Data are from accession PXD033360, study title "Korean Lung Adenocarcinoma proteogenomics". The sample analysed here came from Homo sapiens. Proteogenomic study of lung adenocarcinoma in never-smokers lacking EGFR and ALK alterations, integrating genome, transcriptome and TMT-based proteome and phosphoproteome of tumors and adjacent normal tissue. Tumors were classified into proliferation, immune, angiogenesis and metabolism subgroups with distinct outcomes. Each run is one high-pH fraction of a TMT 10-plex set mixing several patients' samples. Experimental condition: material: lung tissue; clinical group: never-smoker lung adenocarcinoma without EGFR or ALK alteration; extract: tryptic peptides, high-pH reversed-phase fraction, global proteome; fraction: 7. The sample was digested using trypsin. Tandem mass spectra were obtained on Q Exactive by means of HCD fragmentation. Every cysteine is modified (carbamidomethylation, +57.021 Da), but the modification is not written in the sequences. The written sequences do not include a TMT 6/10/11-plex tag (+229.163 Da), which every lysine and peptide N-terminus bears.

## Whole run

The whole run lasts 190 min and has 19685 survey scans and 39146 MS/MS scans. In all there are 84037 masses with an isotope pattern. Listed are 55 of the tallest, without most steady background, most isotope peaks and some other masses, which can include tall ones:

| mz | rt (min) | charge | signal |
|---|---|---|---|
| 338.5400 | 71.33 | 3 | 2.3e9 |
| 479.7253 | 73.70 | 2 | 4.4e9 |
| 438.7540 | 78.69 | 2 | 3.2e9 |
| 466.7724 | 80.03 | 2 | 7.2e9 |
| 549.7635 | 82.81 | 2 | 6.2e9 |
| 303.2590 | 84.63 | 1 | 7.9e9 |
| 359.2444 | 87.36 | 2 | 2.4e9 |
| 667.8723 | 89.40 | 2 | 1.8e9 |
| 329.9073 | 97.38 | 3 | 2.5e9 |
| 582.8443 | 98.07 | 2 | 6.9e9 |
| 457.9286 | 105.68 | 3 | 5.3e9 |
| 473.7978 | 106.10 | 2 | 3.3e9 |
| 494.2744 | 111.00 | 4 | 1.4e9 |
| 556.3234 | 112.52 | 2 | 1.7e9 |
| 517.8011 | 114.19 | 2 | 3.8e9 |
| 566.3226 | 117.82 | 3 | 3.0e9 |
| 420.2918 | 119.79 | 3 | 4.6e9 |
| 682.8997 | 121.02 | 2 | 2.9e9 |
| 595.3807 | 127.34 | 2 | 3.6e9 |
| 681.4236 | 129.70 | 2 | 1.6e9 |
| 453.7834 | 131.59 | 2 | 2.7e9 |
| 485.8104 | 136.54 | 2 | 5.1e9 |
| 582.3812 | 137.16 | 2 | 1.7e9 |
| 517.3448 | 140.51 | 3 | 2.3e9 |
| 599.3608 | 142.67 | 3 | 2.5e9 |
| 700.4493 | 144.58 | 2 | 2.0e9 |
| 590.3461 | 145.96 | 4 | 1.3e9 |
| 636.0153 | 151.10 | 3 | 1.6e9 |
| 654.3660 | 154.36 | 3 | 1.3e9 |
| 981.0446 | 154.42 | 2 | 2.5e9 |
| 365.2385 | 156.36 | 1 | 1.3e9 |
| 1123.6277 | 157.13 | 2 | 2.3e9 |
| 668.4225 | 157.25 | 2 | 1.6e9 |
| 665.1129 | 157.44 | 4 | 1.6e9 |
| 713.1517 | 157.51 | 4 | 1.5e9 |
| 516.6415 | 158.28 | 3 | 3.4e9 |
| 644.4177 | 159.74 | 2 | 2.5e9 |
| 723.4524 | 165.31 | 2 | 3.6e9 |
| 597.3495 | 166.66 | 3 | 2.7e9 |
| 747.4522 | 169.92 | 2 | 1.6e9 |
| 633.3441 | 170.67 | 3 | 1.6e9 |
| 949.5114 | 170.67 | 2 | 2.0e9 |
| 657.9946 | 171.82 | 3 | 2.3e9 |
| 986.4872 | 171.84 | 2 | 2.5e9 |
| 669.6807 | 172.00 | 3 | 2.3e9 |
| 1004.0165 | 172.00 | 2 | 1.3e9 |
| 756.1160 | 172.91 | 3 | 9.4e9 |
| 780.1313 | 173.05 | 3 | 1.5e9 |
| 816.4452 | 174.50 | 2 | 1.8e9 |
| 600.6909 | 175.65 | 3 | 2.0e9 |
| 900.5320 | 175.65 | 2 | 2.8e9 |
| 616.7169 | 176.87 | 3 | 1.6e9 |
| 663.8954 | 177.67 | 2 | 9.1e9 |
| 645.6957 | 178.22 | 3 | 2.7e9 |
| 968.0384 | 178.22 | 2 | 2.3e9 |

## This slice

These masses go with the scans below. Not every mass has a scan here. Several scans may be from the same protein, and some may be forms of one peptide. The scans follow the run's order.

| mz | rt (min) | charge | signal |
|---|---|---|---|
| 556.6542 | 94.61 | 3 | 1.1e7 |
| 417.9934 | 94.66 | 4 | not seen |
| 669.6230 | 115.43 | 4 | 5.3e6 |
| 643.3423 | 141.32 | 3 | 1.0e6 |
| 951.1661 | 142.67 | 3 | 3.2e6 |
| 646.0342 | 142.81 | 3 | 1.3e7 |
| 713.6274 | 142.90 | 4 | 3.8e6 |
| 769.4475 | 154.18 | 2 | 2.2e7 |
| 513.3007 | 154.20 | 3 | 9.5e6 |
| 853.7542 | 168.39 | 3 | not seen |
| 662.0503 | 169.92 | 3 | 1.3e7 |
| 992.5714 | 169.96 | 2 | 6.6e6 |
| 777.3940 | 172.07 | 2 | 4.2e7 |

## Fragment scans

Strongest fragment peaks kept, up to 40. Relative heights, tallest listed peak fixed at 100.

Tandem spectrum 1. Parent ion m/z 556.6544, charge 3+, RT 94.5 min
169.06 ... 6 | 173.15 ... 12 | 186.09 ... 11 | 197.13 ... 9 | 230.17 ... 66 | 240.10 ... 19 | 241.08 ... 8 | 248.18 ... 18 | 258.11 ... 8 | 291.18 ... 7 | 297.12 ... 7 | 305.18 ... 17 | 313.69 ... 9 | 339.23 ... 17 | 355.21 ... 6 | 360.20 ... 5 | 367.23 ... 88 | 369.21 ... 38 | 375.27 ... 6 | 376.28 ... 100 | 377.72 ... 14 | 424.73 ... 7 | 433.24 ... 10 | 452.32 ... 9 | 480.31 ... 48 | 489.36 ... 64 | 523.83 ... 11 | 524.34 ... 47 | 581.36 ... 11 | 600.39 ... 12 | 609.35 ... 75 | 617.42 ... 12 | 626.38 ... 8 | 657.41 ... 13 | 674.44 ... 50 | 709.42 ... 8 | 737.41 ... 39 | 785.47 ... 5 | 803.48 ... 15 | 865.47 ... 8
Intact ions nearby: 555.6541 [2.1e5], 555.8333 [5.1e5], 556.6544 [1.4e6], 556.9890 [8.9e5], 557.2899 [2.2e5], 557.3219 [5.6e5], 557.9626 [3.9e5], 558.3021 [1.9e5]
Identified fragments: 376.28 -> y1, 489.36 -> y2, 617.42 -> y3, 674.44 -> y4, 803.48 -> y5, 367.23 -> b1, 480.31 -> b2, 609.35 -> b3, 305.18 -> b3++, 737.41 -> b4, 369.21 -> b4++, 865.47 -> b5, 433.24 -> b5++, 600.39 -> y3-NH3, 657.41 -> y4-NH3, 785.47 -> y5-H2O, 360.20 -> b4-H2O++, 424.73 -> b5-NH3++, 339.23 -> a1, 452.32 -> a2, 581.36 -> a3, 709.42 -> a4, 186.09 -> int(GQ), 240.10 -> int(EQ-H2O), 258.11 -> int(EQ), 230.17 -> tag ion
Possible sequences:
* HLEQQEGQLK (very high, 99%)

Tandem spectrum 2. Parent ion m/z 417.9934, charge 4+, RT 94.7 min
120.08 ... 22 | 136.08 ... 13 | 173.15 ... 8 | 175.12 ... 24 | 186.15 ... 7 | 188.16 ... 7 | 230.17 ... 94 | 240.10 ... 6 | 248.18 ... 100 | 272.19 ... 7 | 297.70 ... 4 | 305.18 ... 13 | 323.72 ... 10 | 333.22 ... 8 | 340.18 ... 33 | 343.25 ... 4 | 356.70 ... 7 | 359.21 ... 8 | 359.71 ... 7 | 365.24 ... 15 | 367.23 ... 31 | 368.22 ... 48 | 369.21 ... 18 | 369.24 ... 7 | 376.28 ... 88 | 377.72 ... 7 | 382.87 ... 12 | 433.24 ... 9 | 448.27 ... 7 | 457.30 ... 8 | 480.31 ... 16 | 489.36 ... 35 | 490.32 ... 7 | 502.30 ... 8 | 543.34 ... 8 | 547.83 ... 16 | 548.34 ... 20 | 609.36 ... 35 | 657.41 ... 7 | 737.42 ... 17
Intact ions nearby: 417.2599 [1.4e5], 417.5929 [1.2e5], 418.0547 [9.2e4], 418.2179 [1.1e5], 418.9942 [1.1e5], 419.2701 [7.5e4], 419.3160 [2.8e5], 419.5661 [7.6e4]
Identified fragments: 376.28 -> y1, 489.36 -> y2, 367.23 -> b1, 480.31 -> b2, 609.36 -> b3, 305.18 -> b3++, 737.42 -> b4, 369.21 -> b4++, 433.24 -> b5++, 657.41 -> y4-NH3, 230.17 -> tag ion
Possible sequences:
* HLEQQEGQLK selected as M+1 (very high, 99%)

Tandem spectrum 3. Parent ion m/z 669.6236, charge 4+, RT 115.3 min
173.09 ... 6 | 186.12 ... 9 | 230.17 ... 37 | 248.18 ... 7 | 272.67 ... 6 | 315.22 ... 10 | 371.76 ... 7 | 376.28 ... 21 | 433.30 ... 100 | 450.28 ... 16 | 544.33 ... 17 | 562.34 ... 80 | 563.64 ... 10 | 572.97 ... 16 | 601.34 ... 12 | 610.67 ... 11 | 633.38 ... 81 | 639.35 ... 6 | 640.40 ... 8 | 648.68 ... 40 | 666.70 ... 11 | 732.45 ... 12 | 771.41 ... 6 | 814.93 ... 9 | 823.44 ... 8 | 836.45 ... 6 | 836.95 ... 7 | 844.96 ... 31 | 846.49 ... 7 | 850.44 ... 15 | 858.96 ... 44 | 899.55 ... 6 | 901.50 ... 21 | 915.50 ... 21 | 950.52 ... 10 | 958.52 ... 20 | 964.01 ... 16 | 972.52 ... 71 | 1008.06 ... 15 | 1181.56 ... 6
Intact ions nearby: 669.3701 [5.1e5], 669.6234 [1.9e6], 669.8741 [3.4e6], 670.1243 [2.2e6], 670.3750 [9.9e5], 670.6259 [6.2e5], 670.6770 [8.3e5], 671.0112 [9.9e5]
Identified fragments: 376.28 -> y1, 433.30 -> y2, 562.34 -> y3, 633.38 -> y4, 732.45 -> y5, 846.49 -> y6, 899.55 -> b6, 450.28 -> b6++, 823.44 -> b13++, 858.96 -> b14++, 572.97 -> b14+++, 915.50 -> b15++, 610.67 -> b15+++, 972.52 -> b16++, 648.68 -> b16+++, 544.33 -> y3-H2O, 272.67 -> y3-H2O++, 836.45 -> y14-H2O++, 640.40 -> b4-NH3, 771.41 -> b12-NH3++, 814.93 -> b13-NH3++, 850.44 -> b14-NH3++, 964.01 -> b16-NH3++, 173.09 -> int(AT), 230.17 -> tag ion, 836.95 -> y14-H2O++ isotope
Possible sequences:
* RATVLESEGTRESAINVAEGK (high, 90%)

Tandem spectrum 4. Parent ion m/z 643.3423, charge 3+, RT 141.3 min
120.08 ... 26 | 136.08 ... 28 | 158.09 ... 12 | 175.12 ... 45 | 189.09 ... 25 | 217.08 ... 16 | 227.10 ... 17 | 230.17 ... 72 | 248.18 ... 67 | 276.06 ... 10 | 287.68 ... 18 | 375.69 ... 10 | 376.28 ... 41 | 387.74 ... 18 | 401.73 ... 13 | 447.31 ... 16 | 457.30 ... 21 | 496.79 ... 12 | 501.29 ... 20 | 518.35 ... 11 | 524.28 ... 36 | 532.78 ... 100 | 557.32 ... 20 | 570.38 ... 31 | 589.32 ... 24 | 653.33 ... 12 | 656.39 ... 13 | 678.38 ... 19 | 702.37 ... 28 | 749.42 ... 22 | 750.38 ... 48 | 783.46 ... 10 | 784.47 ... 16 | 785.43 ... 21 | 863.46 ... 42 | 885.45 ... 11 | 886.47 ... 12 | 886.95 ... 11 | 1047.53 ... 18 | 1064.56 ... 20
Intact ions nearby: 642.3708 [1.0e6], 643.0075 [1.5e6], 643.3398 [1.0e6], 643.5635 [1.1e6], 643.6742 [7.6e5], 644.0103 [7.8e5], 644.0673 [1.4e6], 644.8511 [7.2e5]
Identified fragments: 175.12 -> y1, 524.28 -> y4, 653.33 -> y5, 750.38 -> y6, 375.69 -> y6++, 863.46 -> y7, 287.68 -> b3++, 401.73 -> b5++, 1064.56 -> b7, 532.78 -> b7++, 589.32 -> b8++, 702.37 -> b10++, 158.09 -> y1-NH3, 557.32 -> b3-NH3, 656.39 -> b4-NH3, 785.43 -> b5-NH3, 1047.53 -> b7-NH3, 227.10 -> int(PE), 120.08 -> F immonium, 136.08 -> Y immonium, 230.17 -> tag ion
Possible sequences:
* STRVEFDLPEYSVR selected as M+1 (very high, 99%)

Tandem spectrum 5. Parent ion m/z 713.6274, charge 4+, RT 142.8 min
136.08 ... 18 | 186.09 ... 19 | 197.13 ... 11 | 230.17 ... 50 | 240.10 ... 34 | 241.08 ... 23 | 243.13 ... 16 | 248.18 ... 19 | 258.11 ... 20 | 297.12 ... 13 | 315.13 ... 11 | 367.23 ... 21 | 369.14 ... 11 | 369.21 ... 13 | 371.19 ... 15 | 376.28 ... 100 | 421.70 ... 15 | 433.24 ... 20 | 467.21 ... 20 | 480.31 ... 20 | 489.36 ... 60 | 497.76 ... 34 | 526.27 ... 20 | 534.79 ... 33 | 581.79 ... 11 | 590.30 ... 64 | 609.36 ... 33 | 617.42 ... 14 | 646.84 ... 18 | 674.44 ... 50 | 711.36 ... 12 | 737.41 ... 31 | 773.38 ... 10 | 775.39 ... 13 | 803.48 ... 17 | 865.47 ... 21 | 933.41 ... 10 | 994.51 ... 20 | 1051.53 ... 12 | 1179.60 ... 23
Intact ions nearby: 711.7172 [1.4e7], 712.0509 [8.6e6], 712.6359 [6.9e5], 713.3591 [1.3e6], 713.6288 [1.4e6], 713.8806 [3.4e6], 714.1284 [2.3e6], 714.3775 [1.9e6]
Identified fragments: 376.28 -> y1, 489.36 -> y2, 617.42 -> y3, 674.44 -> y4, 803.48 -> y5, 367.23 -> b1, 480.31 -> b2, 609.36 -> b3, 737.41 -> b4, 369.21 -> b4++, 865.47 -> b5, 433.24 -> b5++, 994.51 -> b6, 497.76 -> b6++, 1051.53 -> b7, 526.27 -> b7++, 1179.60 -> b8, 590.30 -> b8++, 646.84 -> b9++, 711.36 -> b10++, 775.39 -> b11++, 581.79 -> b8-NH3++, 186.09 -> int(GQ), 240.10 -> int(EQ-H2O), 243.13 -> int(LE), 258.11 -> int(EQ), 297.12 -> int(QEG-H2O), 315.13 -> int(QEG), 371.19 -> int(LEQ), 230.17 -> tag ion
Possible sequences:
* HLEQQEGQLEQLEEQEGQLK (very high, 99%)

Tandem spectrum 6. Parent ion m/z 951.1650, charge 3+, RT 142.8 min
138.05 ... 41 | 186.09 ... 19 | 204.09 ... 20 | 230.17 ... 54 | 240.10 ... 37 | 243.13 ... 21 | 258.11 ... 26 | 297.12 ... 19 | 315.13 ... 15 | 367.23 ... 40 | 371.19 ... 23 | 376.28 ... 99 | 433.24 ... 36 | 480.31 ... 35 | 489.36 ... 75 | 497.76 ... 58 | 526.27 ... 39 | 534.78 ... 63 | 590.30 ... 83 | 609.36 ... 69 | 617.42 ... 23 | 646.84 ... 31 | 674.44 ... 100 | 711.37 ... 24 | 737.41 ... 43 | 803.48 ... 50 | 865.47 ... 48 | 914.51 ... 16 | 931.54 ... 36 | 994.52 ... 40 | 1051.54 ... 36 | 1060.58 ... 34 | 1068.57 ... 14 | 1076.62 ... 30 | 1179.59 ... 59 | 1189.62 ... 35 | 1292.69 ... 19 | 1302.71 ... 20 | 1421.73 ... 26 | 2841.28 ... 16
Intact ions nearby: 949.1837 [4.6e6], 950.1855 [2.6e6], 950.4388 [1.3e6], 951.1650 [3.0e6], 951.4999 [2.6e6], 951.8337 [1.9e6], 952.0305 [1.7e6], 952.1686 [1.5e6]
The same neutral mass as scan 5, in a different charge state and at about the same time. Recurring here: scan 5's b8++, b9++, b10++, y1, y2, y3, y4 and y5.
Identified fragments: 376.28 -> y1, 489.36 -> y2, 617.42 -> y3, 674.44 -> y4, 803.48 -> y5, 931.54 -> y6, 1060.58 -> y7, 1189.62 -> y8, 1302.71 -> y9, 367.23 -> b1, 480.31 -> b2, 609.36 -> b3, 737.41 -> b4, 865.47 -> b5, 433.24 -> b5++, 994.52 -> b6, 497.76 -> b6++, 1051.54 -> b7, 526.27 -> b7++, 1179.59 -> b8, 590.30 -> b8++, 1292.69 -> b9, 646.84 -> b9++, 1421.73 -> b10, 711.37 -> b10++, 914.51 -> y6-NH3, 186.09 -> int(GQ), 240.10 -> int(EQ-H2O), 243.13 -> int(LE), 258.11 -> int(EQ), 297.12 -> int(QEG-H2O), 315.13 -> int(QEG), 371.19 -> int(LEQ), 230.17 -> tag ion
Possible sequences:
* HLEQQEGQLEQLEEQEGQLK (very high, 99%)

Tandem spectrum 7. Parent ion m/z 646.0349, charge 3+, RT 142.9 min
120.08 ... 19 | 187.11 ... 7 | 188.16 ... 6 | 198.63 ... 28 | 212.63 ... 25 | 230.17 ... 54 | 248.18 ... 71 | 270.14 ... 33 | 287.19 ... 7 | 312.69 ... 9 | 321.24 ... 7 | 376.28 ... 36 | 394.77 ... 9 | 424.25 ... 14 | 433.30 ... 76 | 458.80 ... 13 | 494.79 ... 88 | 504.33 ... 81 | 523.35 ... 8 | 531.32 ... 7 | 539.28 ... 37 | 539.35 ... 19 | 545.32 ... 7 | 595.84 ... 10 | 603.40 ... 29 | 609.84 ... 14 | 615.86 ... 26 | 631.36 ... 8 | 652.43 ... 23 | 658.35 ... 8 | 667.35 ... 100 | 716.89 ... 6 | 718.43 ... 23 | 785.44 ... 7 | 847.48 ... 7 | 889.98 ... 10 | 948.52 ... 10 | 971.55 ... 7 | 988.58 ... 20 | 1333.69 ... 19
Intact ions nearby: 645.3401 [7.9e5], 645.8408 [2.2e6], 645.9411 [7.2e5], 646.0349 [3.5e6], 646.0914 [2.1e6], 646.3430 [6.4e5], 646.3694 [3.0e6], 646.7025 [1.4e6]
Identified fragments: 376.28 -> y1, 433.30 -> y2, 504.33 -> y3, 603.40 -> y4, 718.43 -> y5, 847.48 -> y6, 948.52 -> y7, 988.58 -> b7, 494.79 -> b7++, 545.32 -> b8++, 609.84 -> b9++, 1333.69 -> b10, 667.35 -> b10++, 716.89 -> b11++, 539.35 -> b3-NH3, 652.43 -> b4-NH3, 971.55 -> b7-NH3, 658.35 -> b10-H2O++, 120.08 -> F immonium, 230.17 -> tag ion
Possible sequences:
* RLGIFGDTEDVAGK (very high, 99%)

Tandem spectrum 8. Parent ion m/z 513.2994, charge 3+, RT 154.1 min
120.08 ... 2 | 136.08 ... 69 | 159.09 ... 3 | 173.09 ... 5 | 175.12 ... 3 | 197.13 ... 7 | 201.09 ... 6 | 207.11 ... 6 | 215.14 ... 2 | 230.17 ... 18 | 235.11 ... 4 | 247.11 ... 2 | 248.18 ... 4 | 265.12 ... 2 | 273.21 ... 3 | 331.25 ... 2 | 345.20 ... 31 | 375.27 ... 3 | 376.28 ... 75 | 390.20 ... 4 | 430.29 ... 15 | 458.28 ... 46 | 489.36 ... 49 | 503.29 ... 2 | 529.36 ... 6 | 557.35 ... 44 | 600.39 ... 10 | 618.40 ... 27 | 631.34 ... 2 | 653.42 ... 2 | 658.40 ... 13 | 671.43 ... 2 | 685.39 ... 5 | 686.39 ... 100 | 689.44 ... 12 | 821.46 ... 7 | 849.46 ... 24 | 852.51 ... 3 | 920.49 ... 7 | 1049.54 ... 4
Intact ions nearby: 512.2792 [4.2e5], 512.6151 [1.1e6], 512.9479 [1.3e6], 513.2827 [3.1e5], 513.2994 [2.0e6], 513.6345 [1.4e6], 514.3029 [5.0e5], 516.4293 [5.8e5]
Identified fragments: 376.28 -> y1, 489.36 -> y2, 618.40 -> y3, 689.44 -> y4, 852.51 -> y5, 345.20 -> b1, 458.28 -> b2, 557.35 -> b3, 686.39 -> b4, 849.46 -> b5, 920.49 -> b6, 1049.54 -> b7, 600.39 -> y3-H2O, 671.43 -> y4-H2O, 430.29 -> a2, 529.36 -> a3, 658.40 -> a4, 821.46 -> a5, 173.09 -> int(AE-CO), 201.09 -> int(AE), 207.11 -> int(YA-CO), 235.11 -> int(YA), 136.08 -> Y immonium, 230.17 -> tag ion
Possible sequences:
* DIVEYAELK (very high, 99%)

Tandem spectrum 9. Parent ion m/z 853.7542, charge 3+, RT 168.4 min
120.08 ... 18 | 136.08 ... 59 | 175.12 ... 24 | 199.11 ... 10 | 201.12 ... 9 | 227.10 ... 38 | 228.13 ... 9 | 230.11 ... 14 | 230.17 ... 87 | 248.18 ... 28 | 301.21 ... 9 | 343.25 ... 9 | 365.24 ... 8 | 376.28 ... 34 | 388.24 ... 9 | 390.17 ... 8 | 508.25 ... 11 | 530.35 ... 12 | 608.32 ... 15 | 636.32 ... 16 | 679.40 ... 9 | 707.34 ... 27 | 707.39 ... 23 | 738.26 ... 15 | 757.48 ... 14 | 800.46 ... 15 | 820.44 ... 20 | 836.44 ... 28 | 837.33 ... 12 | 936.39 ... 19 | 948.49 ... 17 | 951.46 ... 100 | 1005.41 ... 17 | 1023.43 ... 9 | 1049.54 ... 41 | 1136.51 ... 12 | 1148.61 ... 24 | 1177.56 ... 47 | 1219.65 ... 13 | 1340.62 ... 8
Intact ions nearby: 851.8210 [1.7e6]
Identified fragments: 175.12 -> y1, 508.25 -> y4, 636.32 -> y5, 820.44 -> y7, 948.49 -> y8, 1049.54 -> y9, 1148.61 -> y10, 1219.65 -> y11, 301.21 -> b1, 388.24 -> b2, 608.32 -> b4, 707.39 -> b5, 836.44 -> b6, 951.46 -> b7, 1177.56 -> b9, 1340.62 -> b10, 679.40 -> a5, 199.11 -> int(PE-CO), 201.12 -> int(VT), 227.10 -> int(PE), 230.11 -> int(TQ), 390.17 -> int(PEY), 136.08 -> Y immonium, 230.17 -> tag ion
Possible sequences:
* ASYGVEDPEYAVTQLAQTTMR (very high, 99%)

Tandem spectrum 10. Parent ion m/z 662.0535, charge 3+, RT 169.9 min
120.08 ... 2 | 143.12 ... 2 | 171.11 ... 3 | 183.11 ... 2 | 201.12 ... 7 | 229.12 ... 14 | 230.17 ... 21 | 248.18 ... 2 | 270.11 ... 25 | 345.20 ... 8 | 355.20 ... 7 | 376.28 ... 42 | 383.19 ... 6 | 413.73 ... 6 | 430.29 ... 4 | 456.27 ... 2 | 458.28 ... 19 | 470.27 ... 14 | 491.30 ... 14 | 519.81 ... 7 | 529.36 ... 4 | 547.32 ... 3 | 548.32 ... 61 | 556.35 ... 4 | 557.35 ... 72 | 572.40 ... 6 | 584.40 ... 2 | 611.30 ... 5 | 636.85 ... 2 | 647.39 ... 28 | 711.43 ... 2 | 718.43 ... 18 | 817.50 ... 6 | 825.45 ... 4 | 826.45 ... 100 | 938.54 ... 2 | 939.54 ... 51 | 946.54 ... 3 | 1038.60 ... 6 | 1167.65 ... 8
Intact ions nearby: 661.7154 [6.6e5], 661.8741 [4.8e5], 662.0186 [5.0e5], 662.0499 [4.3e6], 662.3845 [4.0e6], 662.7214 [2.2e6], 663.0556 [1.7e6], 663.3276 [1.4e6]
Identified fragments: 376.28 -> y1, 491.30 -> y2, 548.32 -> y3, 647.39 -> y4, 718.43 -> y5, 817.50 -> y6, 946.54 -> y7, 547.32 -> y14+++, 345.20 -> b1, 458.28 -> b2, 557.35 -> b3, 711.43 -> b5, 826.45 -> b6, 939.54 -> b7, 1038.60 -> b8, 1167.65 -> b9, 430.29 -> a2, 529.36 -> a3, 143.12 -> int(VA-CO), 171.11 -> int(VA), 201.12 -> int(DI-CO), 229.12 -> int(DI), 270.11 -> int(PGD), 383.19 -> int(PGDI), 611.30 -> int(PGDIVE), 230.17 -> tag ion
Possible sequences:
* DIVPGDIVEVAVGDK (very high, 99%)

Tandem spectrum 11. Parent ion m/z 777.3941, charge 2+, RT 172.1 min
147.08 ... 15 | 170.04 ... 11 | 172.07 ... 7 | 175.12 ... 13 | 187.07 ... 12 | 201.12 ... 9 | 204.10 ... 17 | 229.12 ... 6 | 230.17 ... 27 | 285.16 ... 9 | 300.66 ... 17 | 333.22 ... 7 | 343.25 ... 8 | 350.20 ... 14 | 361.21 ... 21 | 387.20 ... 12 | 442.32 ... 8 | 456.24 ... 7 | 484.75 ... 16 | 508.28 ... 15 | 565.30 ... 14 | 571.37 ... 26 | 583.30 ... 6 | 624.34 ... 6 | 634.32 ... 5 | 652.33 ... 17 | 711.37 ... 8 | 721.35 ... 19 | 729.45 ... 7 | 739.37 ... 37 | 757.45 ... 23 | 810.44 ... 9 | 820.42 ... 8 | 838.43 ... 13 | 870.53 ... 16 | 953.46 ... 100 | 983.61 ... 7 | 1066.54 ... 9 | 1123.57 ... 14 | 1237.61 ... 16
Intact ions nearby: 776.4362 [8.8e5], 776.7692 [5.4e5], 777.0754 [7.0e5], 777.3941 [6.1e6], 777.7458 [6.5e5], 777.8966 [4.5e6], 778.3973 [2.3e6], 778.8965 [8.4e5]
Identified fragments: 147.08 -> y1, 204.10 -> y2, 361.21 -> b1, 508.28 -> b2, 565.30 -> b3, 652.33 -> b4, 739.37 -> b5, 838.43 -> b6, 953.46 -> b7, 1066.54 -> b8, 1123.57 -> b9, 1237.61 -> b10, 187.07 -> y2-NH3, 634.32 -> b4-H2O, 721.35 -> b5-H2O, 820.42 -> b6-H2O, 333.22 -> a1, 624.34 -> a4, 711.37 -> a5, 810.44 -> a6, 172.07 -> int(GN), 201.12 -> int(DL-CO), 229.12 -> int(DL), 285.16 -> int(LGN), 230.17 -> tag ion
Possible sequences:
* MFGSSVDLGNLGQ (very high, 99%)

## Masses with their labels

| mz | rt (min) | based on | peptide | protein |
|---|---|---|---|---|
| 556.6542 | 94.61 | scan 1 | HLEQQEGQLK | IVL |
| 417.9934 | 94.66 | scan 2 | HLEQQEGQLK selected as M+1 | IVL |
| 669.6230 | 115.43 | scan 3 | RATVLESEGTRESAINVAEGK | STOML2 |
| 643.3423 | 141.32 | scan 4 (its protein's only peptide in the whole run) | STRVEFDLPEYSVR selected as M+1 | SNX30 (rests on one peptide) |
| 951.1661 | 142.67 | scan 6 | HLEQQEGQLEQLEEQEGQLK | IVL |
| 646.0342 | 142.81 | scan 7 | RLGIFGDTEDVAGK | ATP2A3 |
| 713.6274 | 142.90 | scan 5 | HLEQQEGQLEQLEEQEGQLK | IVL |
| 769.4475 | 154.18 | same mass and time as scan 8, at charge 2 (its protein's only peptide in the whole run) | DIVEYAELK | CYFIP1 (rests on one peptide) |
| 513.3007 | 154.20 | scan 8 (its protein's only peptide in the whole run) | DIVEYAELK | CYFIP1 (rests on one peptide) |
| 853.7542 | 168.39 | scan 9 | ASYGVEDPEYAVTQLAQTTMR | STOML2 |
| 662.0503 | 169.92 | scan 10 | DIVPGDIVEVAVGDK | ATP2A3 (or a close relative) |
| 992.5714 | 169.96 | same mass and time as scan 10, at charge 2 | DIVPGDIVEVAVGDK | ATP2A3 (or a close relative) |
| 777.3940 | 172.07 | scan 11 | MFGSSVDLGNLGQ | PRKAR2A |

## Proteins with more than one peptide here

- Scans 1, 2, 5 and 6: 2 peptides of Involucrin (IVL, P07476). These scans cover residues 165-174 and 325-344 of its 585 residues.
- Scans 3 and 9: 2 peptides of Stomatin-like protein 2, mitochondrial (STOML2, Q9UJZ1). These scans cover residues 115-135 and 201-221 of its 356 residues.
- Scans 7 and 10: 2 peptides of Sarcoplasmic/endoplasmic reticulum calcium ATPase 3 (ATP2A3, Q93084). These scans cover residues 144-158 and 638-651 of its 999 residues. 1 of the peptides could also come from a close relative.